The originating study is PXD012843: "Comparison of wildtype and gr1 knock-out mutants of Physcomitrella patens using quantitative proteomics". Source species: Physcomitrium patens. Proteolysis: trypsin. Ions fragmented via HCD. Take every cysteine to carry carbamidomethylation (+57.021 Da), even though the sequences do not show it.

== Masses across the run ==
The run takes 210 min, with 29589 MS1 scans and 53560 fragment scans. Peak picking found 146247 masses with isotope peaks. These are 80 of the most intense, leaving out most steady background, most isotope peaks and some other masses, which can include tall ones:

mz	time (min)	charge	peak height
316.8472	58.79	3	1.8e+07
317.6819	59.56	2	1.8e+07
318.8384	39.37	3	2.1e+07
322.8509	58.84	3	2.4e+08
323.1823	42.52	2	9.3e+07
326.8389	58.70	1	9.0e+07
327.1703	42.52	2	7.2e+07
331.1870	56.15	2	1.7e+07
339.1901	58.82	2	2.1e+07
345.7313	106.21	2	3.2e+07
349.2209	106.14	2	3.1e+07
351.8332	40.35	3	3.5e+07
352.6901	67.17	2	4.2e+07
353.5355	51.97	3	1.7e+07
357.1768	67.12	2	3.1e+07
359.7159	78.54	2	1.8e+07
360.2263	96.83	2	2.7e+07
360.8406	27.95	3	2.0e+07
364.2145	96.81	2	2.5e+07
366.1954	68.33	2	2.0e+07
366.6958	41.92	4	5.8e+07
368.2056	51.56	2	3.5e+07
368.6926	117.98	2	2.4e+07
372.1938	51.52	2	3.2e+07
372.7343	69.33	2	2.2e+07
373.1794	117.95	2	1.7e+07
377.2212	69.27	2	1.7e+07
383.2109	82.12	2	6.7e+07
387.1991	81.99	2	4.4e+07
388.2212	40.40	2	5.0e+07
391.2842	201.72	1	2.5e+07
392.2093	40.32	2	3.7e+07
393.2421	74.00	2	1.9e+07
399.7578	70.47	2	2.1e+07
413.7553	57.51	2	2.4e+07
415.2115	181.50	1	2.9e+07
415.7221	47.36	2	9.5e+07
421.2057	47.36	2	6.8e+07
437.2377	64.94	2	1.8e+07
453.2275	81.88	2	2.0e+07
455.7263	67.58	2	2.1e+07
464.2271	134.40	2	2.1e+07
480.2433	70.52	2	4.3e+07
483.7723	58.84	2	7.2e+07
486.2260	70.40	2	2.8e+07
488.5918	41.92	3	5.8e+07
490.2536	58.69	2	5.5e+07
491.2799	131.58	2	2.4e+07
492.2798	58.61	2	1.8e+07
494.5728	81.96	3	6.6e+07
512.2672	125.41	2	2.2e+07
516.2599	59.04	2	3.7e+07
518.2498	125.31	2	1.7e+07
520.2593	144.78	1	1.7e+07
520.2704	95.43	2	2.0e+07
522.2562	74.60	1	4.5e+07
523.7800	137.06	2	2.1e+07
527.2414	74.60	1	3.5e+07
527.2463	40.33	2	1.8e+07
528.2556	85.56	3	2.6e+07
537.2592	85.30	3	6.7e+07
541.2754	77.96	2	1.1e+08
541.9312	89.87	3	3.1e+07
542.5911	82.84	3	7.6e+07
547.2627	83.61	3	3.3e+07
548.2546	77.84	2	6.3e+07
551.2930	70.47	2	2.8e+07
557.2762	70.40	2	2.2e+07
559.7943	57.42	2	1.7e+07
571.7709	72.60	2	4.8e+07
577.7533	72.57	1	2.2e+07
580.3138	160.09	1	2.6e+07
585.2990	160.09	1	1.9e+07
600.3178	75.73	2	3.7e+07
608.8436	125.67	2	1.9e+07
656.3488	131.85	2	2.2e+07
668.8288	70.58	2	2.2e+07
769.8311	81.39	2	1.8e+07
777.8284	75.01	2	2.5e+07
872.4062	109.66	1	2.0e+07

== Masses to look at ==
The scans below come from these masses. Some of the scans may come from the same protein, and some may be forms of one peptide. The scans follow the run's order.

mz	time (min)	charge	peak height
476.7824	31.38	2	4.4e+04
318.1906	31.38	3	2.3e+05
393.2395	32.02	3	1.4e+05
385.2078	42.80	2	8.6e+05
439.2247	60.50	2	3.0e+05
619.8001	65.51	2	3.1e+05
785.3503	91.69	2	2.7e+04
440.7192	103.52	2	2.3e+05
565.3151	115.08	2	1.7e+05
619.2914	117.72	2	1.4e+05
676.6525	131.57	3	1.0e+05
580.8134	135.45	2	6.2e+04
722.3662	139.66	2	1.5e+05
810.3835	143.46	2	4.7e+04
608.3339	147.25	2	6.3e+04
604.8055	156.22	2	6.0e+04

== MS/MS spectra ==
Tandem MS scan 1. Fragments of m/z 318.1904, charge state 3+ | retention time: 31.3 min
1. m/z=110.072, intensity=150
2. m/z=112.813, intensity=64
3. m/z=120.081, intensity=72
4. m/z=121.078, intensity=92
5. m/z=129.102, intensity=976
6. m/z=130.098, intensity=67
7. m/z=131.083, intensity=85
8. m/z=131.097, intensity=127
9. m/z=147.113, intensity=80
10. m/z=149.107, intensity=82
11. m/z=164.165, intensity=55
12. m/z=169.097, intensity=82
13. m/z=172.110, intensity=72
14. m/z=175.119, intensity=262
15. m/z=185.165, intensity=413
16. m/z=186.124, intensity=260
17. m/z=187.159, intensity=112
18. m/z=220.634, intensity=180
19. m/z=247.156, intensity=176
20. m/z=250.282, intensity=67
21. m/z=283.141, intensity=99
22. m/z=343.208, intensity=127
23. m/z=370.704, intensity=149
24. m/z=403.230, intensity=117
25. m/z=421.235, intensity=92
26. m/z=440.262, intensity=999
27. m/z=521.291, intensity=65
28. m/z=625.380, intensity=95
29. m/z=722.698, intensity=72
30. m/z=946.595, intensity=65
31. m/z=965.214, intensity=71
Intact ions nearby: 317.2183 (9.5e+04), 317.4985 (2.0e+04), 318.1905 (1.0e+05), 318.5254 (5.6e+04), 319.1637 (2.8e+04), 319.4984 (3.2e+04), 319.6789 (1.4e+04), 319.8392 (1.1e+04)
Potential peptides: {"LVDGKPPAR": "almost certain"}
Fragment assignments: y1+ at 175.119 | y3+ at 343.208 | y3++ at 172.110 | y4+ at 440.262 | y4++ at 220.634 | y6+ at 625.380 | y7++ at 370.704 | a2+ at 185.165 | internal PA at 169.097 | internal GK at 186.124

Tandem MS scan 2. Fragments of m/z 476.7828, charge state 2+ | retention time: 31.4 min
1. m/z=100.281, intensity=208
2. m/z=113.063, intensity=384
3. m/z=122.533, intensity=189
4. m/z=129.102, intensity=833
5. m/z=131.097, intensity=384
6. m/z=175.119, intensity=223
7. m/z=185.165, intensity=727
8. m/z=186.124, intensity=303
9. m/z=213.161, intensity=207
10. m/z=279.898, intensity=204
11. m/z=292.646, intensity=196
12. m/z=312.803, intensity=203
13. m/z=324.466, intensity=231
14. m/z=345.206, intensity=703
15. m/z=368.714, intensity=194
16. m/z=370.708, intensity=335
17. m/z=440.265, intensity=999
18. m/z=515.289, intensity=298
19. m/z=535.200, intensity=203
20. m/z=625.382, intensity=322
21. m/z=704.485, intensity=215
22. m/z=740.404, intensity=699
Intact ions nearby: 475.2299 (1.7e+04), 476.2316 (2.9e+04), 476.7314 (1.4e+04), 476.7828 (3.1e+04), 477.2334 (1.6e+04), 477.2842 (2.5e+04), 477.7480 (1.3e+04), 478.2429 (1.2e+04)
The same neutral mass as scan 1, at another charge and at about the same time. Shared peaks include that scan's y1+, y4+, y6+ and y7++.
Potential peptides: {"LVDGKPPAR": "almost certain"}
Fragment assignments: y1+ at 175.119 | y4+ at 440.265 | y6+ at 625.382 | y7+ at 740.404 | y7++ at 370.708 | b2+ at 213.161 | b7-H2O++ at 345.206 | a2+ at 185.165 | internal GK at 186.124

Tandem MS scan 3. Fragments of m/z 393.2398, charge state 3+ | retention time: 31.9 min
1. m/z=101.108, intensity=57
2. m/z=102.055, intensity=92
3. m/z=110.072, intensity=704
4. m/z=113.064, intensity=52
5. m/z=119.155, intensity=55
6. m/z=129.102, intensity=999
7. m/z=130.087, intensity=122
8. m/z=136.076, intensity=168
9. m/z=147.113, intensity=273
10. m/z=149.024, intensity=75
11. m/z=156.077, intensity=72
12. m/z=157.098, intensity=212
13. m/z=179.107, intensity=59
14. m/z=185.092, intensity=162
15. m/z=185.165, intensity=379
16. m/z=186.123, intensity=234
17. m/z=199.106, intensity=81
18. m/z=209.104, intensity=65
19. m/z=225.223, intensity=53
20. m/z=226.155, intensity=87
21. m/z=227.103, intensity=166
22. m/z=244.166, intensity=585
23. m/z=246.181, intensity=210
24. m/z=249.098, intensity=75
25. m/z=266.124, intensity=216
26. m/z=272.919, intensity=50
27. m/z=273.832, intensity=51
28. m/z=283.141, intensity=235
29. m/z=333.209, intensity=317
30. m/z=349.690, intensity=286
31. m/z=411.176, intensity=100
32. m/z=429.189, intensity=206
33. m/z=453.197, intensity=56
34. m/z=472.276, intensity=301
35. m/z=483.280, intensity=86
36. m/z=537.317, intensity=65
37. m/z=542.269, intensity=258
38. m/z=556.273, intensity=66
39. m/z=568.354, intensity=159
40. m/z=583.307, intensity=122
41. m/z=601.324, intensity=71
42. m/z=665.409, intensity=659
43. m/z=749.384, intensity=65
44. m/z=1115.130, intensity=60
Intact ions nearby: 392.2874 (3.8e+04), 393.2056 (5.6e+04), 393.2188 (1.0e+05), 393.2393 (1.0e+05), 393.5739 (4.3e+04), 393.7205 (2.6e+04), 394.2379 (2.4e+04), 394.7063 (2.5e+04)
Relative to scan 1, the neutral mass is about 225.15 Da heavier. Shifted by that mass, divided by the ion's charge: that scan's y3+ to 568.354 (y5+ here), y4+ to 665.409 (y6+ here), y4++ to 333.209 (y6++ here), y7++ to 483.280 (y9++ here).
Potential peptides: {"LVDGKPPARPK": "highly likely"}
Fragment assignments: y1+ at 147.113 | y2+ at 244.166 | y5+ at 568.354 | y6+ at 665.409 | y6++ at 333.209 | y9++ at 483.280 | y1-H2O+ at 129.102 | y1-NH3+ at 130.087 | y2-H2O+ at 226.155 | a2+ at 185.165 | K immonium at 101.108

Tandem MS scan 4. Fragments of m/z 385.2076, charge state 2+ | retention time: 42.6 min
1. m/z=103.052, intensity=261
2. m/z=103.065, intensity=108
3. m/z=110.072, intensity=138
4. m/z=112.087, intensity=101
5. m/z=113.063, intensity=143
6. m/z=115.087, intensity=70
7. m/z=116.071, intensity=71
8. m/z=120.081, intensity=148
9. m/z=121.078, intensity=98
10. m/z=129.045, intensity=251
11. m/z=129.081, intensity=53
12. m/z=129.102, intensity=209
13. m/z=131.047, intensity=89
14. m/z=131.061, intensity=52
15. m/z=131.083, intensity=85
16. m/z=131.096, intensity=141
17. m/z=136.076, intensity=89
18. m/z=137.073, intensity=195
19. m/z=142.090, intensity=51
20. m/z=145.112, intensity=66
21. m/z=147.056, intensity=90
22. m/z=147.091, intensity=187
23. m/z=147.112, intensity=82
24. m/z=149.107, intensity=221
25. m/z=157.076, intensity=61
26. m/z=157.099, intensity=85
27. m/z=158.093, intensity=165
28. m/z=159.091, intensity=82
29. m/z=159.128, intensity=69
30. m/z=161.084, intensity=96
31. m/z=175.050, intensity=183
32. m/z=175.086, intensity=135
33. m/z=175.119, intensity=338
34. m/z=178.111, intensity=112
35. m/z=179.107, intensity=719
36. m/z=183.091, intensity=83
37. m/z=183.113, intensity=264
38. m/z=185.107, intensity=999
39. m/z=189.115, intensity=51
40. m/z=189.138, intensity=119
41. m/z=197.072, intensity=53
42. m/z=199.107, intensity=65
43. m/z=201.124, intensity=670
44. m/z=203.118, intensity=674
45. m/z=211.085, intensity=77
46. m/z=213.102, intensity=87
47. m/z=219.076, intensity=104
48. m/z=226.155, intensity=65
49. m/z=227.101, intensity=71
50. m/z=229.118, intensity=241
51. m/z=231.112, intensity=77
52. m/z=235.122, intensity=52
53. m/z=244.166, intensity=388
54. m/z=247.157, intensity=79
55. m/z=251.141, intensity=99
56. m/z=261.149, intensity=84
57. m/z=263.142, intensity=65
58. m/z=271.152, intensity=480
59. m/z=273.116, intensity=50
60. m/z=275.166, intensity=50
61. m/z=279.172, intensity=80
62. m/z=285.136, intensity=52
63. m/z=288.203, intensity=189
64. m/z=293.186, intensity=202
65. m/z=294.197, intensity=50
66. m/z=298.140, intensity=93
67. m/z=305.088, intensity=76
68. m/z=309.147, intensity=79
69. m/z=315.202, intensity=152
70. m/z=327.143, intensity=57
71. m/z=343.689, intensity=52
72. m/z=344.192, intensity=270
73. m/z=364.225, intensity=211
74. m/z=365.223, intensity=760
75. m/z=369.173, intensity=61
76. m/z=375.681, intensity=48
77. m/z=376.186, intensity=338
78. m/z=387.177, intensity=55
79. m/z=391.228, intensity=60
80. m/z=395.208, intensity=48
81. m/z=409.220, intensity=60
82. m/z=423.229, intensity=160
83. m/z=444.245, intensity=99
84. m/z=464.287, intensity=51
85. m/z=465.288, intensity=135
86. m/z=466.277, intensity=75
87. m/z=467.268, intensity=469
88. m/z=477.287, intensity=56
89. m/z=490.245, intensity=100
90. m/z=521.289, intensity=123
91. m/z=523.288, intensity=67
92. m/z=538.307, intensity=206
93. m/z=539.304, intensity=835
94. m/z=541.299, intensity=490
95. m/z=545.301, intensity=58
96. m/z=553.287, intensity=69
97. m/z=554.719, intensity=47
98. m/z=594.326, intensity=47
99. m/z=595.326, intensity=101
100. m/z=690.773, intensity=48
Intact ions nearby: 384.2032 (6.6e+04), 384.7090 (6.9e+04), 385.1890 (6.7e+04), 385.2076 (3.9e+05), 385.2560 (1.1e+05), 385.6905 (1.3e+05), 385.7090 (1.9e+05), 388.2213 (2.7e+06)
Potential peptides: {"LDPEAPK": "highly likely"}
Fragment assignments: y1+ at 147.112 | y2+ at 244.166 | y3+ at 315.202 | y4+ at 444.245 | y5+ at 541.299 | y5++ at 271.152 | b2+ at 229.118 | y1-H2O+ at 129.102 | y2-H2O+ at 226.155 | y5-H2O+ at 523.288 | a2+ at 201.124

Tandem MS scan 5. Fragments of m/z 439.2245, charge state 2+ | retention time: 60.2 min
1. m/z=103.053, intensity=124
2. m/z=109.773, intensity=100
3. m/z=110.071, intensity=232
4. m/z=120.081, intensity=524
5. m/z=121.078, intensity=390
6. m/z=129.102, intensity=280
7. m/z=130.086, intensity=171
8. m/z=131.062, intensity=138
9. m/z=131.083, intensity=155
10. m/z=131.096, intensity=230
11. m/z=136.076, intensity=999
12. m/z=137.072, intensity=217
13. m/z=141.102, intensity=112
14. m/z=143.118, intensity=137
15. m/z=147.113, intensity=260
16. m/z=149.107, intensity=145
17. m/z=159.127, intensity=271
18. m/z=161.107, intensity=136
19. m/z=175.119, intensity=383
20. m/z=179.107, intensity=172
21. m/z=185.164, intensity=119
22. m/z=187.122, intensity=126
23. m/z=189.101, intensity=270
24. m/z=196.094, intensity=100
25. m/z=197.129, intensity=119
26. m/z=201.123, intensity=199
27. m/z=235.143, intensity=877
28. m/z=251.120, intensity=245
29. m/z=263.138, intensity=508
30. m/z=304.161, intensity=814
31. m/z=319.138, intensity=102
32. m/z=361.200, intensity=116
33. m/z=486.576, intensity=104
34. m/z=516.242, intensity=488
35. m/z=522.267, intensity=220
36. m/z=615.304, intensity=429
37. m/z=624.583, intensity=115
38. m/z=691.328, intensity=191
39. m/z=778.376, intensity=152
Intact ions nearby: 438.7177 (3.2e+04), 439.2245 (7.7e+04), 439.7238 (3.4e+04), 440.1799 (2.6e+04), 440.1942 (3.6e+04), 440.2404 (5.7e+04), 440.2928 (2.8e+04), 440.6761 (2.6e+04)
Potential peptides: {"VYVPDER": "almost certain"}
Fragment assignments: y1+ at 175.119 | y2+ at 304.161 | y4+ at 516.242 | y5+ at 615.304 | y6+ at 778.376 | b2+ at 263.138 | a2+ at 235.143 | internal VP at 197.129 | Y immonium at 136.076

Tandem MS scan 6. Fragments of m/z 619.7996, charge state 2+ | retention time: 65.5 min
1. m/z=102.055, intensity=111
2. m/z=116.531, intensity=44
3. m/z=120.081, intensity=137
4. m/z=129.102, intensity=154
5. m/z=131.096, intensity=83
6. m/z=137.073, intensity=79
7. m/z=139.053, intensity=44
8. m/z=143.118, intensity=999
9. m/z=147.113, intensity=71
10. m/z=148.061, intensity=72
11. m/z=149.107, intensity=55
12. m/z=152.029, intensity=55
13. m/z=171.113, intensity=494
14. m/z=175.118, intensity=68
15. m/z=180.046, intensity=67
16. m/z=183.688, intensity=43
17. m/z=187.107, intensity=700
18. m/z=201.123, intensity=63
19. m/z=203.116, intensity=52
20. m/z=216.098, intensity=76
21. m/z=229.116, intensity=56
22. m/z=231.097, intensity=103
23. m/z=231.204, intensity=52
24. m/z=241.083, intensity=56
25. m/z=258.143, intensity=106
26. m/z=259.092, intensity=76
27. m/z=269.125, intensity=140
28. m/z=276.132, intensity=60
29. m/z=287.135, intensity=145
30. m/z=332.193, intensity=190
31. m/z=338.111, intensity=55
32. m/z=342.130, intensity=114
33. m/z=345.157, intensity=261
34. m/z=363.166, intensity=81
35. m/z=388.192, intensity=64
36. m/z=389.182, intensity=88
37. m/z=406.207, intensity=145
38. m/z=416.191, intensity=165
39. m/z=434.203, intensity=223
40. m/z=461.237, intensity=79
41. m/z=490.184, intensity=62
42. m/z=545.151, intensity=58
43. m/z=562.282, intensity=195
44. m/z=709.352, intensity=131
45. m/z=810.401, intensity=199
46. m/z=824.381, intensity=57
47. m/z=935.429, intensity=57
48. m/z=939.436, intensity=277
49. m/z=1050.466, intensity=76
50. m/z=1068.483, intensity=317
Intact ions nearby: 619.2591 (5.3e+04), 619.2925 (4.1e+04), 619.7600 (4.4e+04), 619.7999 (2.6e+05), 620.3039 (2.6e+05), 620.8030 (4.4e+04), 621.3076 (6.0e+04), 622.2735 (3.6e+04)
Potential peptides: {"AVEETFTEGQK": "almost certain"}
Fragment assignments: y1+ at 147.113 | y3+ at 332.193 | y4+ at 461.237 | y5+ at 562.282 | y6+ at 709.352 | y7+ at 810.401 | y8+ at 939.436 | y9+ at 1068.483 | b2+ at 171.113 | y1-H2O+ at 129.102 | y2-NH3+ at 258.143 | y9-H2O+ at 1050.466 | a2+ at 143.118 | internal VE-CO at 201.123 | internal VE at 229.116 | internal ET at 231.097 | internal EE-H2O at 241.083 | internal EE at 259.092 | E immonium at 102.055 | F immonium at 120.081

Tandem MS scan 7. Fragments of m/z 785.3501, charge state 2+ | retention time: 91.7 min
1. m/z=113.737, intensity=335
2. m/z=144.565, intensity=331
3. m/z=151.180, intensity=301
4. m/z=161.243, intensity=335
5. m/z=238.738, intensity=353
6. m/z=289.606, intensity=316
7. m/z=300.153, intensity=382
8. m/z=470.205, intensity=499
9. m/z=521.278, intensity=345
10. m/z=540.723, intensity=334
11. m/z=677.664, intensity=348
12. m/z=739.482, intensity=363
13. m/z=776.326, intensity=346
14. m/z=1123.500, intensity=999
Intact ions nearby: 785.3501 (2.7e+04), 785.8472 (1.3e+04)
Potential peptides: {"LADM(ox)PADEAAVYCK": "about even"}
Fragment assignments: y3+ at 470.205 | y10+ at 1123.500 | b3+ at 300.153

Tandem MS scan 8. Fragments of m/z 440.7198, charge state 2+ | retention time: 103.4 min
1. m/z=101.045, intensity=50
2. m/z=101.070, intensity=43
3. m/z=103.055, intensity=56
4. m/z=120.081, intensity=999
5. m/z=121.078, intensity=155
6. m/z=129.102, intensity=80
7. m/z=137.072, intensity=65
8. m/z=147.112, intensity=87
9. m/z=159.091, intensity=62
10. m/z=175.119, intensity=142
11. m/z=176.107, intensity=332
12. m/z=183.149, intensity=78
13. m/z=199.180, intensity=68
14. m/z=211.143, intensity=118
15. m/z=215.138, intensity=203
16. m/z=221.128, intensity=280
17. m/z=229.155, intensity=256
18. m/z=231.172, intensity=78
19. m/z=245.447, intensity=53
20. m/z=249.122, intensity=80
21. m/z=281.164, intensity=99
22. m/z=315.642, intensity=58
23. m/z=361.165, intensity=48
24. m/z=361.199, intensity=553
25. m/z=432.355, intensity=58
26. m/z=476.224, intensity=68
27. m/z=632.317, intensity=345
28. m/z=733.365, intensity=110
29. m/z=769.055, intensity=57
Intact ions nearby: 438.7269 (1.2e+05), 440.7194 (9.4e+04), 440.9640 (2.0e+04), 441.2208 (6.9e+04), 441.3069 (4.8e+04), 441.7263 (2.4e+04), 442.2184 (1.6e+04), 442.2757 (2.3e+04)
Potential peptides: {"FTGVDWR": "almost certain"}
Fragment assignments: y1+ at 175.119 | y2+ at 361.199 | y3+ at 476.224 | y5+ at 632.317 | y6+ at 733.365 | b2+ at 249.122 | a2+ at 221.128 | F immonium at 120.081 | W immonium at 159.091

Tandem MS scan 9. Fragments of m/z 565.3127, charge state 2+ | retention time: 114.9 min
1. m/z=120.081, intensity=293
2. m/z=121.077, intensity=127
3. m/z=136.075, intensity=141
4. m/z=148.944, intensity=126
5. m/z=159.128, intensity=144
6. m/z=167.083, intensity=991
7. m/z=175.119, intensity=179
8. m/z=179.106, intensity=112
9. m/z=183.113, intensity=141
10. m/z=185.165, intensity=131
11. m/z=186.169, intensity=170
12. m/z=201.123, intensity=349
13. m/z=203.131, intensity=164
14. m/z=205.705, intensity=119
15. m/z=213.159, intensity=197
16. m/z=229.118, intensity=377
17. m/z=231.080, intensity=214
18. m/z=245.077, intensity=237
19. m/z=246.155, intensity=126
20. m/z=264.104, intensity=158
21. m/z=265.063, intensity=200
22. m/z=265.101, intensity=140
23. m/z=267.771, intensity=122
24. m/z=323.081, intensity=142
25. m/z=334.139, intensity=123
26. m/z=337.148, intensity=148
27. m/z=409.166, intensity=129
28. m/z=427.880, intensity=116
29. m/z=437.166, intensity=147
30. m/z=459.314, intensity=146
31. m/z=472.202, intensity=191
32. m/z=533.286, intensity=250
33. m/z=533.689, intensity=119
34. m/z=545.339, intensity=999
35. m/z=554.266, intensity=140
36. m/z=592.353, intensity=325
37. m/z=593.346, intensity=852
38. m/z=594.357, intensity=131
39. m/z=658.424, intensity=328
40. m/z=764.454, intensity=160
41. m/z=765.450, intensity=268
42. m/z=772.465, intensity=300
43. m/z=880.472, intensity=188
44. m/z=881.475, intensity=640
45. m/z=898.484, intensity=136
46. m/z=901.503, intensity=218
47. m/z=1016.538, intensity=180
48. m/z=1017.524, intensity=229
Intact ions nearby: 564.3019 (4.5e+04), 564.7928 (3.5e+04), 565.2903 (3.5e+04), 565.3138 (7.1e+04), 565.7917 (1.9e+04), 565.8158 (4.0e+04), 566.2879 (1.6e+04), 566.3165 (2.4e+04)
Potential peptides: {"LDENISLVAR": "almost certain"}
Fragment assignments: y1+ at 175.119 | y2+ at 246.155 | y5+ at 545.339 | y6+ at 658.424 | y7+ at 772.465 | y8+ at 901.503 | y9+ at 1016.538 | b2+ at 229.118 | b4+ at 472.202 | a2+ at 201.123

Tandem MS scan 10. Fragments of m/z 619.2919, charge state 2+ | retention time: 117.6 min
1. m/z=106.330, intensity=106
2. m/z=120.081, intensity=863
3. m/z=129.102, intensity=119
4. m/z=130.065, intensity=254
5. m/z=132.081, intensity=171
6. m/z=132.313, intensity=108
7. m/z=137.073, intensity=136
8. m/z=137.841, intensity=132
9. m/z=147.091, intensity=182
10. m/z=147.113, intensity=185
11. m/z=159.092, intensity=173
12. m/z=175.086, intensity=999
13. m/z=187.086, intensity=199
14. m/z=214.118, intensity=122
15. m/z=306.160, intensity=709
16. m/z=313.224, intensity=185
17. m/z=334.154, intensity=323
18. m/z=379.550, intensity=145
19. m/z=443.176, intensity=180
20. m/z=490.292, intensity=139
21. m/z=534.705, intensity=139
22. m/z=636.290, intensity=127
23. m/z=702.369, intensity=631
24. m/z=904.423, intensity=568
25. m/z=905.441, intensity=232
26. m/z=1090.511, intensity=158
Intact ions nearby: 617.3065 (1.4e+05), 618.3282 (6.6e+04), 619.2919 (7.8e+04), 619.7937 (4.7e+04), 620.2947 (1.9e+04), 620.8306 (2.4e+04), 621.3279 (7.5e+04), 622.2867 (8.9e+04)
Potential peptides: {"FWSDPDTEIK": "almost certain"}
Fragment assignments: y1+ at 147.113 | y4+ at 490.292 | y6+ at 702.369 | y8+ at 904.423 | y9+ at 1090.511 | b2+ at 334.154 | y1-H2O+ at 129.102 | a2+ at 306.160 | internal PDTE at 443.176 | F immonium at 120.081 | W immonium at 159.092

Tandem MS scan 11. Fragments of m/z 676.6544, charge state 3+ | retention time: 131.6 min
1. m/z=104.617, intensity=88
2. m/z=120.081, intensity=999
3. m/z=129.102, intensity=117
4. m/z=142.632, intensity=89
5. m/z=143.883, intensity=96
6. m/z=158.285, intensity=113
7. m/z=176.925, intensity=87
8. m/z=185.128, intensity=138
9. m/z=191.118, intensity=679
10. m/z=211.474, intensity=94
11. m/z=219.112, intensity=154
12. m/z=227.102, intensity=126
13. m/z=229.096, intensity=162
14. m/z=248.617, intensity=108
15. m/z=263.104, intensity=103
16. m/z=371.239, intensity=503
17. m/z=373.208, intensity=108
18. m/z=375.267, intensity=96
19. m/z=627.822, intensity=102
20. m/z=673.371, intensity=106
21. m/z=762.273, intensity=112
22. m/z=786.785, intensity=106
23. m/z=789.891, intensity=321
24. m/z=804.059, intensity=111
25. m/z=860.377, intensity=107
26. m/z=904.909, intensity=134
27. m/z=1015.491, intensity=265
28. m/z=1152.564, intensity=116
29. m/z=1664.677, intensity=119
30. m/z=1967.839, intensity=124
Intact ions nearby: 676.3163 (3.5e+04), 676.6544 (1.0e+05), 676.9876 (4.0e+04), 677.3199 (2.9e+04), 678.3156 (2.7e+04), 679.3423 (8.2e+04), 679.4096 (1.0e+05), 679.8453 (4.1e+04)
Potential peptides: {"AFDDPEVTHVEDSVDPVR via the M+1 peak": "highly likely"}
Fragment assignments: y3+ at 371.239 | y9+ at 1015.491 | y10+ at 1152.564 | y14++ at 789.891 | y16++ at 904.909 | b2+ at 219.112 | a2+ at 191.118 | internal PE at 227.102 | internal FD at 263.104 | F immonium at 120.081

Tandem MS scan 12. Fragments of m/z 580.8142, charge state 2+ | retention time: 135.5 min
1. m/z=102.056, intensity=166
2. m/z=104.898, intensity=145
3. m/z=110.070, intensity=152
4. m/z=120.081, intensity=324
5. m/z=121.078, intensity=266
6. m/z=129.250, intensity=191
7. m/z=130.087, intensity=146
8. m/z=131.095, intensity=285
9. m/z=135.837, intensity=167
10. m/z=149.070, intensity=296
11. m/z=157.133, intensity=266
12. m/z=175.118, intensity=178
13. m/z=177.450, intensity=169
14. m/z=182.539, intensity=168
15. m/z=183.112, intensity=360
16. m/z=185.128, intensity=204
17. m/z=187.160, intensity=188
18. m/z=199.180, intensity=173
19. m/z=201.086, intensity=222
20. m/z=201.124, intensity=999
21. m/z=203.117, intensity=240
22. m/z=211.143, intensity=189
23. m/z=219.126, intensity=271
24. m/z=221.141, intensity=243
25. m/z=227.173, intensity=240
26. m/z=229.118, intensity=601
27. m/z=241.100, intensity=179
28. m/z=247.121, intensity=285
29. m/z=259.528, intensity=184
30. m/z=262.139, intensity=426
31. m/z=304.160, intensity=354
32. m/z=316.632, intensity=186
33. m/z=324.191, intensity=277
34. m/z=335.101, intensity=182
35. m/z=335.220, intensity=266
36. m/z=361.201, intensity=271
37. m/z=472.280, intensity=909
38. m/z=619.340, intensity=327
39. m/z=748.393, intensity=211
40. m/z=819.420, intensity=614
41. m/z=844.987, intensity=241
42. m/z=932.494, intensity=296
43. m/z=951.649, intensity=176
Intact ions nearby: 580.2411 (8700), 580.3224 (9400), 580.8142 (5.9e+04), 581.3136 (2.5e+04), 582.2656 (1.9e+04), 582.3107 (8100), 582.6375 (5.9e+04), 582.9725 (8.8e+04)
Potential peptides: {"EVLAEFPIDK": "almost certain"}
Fragment assignments: y2+ at 262.139 | y4+ at 472.280 | y5+ at 619.340 | y6+ at 748.393 | y7+ at 819.420 | y8+ at 932.494 | b2+ at 229.118 | y1-NH3+ at 130.087 | b3-H2O+ at 324.191 | a1+ at 102.056 | a2+ at 201.124 | internal LA-CO at 157.133 | internal LA at 185.128 | internal AE at 201.086 | internal PI at 211.143 | F immonium at 120.081

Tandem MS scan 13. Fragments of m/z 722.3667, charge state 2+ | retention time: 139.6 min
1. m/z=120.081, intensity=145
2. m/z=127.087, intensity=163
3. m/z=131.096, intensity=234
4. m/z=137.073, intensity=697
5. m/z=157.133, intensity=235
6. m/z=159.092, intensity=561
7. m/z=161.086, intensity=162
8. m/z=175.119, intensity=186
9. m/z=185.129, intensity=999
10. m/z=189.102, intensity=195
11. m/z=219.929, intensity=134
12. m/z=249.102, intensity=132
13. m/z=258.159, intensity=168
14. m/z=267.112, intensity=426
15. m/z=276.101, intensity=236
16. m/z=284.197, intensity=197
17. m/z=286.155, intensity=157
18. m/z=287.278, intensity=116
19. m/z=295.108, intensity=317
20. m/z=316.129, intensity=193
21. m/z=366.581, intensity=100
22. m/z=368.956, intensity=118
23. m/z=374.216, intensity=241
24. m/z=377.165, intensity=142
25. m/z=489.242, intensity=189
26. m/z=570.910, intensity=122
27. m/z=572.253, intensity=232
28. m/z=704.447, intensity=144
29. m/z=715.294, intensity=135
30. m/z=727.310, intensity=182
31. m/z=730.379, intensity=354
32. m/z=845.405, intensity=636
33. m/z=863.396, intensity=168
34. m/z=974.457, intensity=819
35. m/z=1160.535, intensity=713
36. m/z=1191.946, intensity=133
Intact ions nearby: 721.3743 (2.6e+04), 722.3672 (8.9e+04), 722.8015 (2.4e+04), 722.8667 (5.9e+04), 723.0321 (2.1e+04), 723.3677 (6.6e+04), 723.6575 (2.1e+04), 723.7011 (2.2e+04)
Potential peptides: {"LAVWEDLQDQAR": "almost certain"}
Fragment assignments: y1+ at 175.119 | y3+ at 374.216 | y4+ at 489.242 | y6+ at 730.379 | y7+ at 845.405 | y8+ at 974.457 | y9+ at 1160.535 | b2+ at 185.129 | b3+ at 284.197 | y9-NH3++ at 572.253 | a2+ at 157.133 | internal VW-CO at 258.159 | internal VW at 286.155 | internal WE at 316.129 | W immonium at 159.092

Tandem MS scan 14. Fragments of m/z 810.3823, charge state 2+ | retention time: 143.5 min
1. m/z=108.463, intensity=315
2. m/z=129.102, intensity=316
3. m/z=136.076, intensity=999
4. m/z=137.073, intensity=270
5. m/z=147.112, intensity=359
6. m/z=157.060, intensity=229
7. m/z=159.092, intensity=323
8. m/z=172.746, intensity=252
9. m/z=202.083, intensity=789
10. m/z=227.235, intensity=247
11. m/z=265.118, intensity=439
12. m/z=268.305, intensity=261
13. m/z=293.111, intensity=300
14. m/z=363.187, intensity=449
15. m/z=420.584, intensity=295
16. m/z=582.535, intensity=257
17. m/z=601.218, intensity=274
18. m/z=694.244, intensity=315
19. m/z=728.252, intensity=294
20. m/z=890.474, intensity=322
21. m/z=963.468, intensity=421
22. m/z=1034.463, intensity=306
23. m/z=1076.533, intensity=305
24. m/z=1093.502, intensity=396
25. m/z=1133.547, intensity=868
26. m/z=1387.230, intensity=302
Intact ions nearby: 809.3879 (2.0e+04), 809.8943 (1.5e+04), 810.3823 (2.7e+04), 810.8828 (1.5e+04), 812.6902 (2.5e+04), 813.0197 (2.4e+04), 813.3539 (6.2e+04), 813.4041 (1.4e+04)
Potential peptides: {"NSDGLGGEWEVLSEK": "highly likely"}
Fragment assignments: y1+ at 147.112 | y3+ at 363.187 | y7+ at 890.474 | y9+ at 1076.533 | y10+ at 1133.547 | b2+ at 202.083 | y1-H2O+ at 129.102 | W immonium at 159.092

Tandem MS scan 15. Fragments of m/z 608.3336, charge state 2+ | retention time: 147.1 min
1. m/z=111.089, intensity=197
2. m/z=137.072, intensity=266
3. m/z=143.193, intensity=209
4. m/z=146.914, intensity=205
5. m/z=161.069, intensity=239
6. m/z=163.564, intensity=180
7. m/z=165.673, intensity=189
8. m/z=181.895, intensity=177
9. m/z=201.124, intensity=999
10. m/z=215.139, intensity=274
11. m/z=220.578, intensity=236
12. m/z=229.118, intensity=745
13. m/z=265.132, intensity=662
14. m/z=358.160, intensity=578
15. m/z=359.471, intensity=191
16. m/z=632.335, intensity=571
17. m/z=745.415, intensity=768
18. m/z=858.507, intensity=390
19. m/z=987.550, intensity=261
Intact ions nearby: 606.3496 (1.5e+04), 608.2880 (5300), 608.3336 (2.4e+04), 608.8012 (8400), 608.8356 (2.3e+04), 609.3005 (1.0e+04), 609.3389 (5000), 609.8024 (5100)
Potential peptides: {"DLEIISQELR": "highly likely"}
Fragment assignments: y5+ at 632.335 | y6+ at 745.415 | y7+ at 858.507 | y8+ at 987.550 | b2+ at 229.118 | b3+ at 358.160 | a2+ at 201.124

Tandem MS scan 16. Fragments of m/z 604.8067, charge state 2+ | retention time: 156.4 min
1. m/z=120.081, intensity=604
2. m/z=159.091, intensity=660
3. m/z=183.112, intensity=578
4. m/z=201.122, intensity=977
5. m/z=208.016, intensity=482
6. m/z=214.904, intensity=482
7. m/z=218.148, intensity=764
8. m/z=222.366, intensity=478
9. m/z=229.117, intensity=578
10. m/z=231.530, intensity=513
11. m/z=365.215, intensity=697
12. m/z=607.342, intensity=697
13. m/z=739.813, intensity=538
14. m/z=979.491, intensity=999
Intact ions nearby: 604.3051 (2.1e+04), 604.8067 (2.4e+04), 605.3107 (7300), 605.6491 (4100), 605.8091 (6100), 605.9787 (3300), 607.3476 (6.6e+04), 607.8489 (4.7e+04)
Potential peptides: {"LDDAWLEFAK via the M+1 peak": "more likely than not"}
Fragment assignments: y2+ at 218.148 | y3+ at 365.215 | y5+ at 607.342 | y8+ at 979.491 | b2+ at 229.117 | a2+ at 201.122 | F immonium at 120.081 | W immonium at 159.091

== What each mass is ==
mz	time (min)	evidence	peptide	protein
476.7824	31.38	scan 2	LVDGKPPAR	Eukaryotic translation initiation factor 3 subunit D (A0A7I4APD6)
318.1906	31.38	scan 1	LVDGKPPAR	Eukaryotic translation initiation factor 3 subunit D (A0A7I4APD6)
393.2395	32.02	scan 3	LVDGKPPARPK	Eukaryotic translation initiation factor 3 subunit D (A0A7I4APD6)
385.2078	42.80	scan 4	LDPEAPK	Uncharacterized protein (A0A2K1JMS4)
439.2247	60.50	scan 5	VYVPDER	Obg-like ATPase 1 (A9TD27)
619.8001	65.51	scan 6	AVEETFTEGQK	Uncharacterized protein (A0A2K1JMS4)
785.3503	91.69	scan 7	LADM(ox)PADEAAVYCK (uncertain)	Obg-like ATPase 1 (A9TD27), if the peptide is right
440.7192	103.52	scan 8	FTGVDWR	Eukaryotic translation initiation factor 3 subunit D (A0A7I4APD6)
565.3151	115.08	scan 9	LDENISLVAR	Eukaryotic translation initiation factor 3 subunit D (A0A7I4APD6)
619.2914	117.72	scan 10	FWSDPDTEIK	Uncharacterized protein (A0A2K1JMS4)
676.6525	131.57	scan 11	AFDDPEVTHVEDSVDPVR via the M+1 peak	Obg-like ATPase 1 (A9TD27)
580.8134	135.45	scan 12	EVLAEFPIDK	Uncharacterized protein (A0A2K1JMS4)
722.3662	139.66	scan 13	LAVWEDLQDQAR	Uncharacterized protein (A0A2K1JMS4)
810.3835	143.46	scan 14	NSDGLGGEWEVLSEK	Uncharacterized protein (A0A2K1JMS4)
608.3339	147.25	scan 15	DLEIISQELR	Obg-like ATPase 1 (A9TD27)
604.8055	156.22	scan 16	LDDAWLEFAK via the M+1 peak (uncertain)	Uncharacterized protein (A0A2K1JMS4), if the peptide is right

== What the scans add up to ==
- Scans 1, 2, 3, 8 and 9: 4 peptides of Eukaryotic translation initiation factor 3 subunit D (LOC112290425, A0A7I4APD6). These scans cover residues 85-95, 352-361 and 389-395 of its 554 residues.
- Scans 4, 6, 10, 12, 13 and 14: 6 peptides of Uncharacterized protein (LOC112290514, A0A2K1JMS4). These scans cover residues 49-58, 156-170, 193-203, 218-224, 290-299 and 658-669 of its 750 residues. Scan 16 may belong here too.
- Scans 5, 11 and 15: 3 peptides of Obg-like ATPase 1 (LOC112285174, A9TD27). These scans cover residues 66-72 and 128-155 of its 394 residues. Scan 7 may belong here too.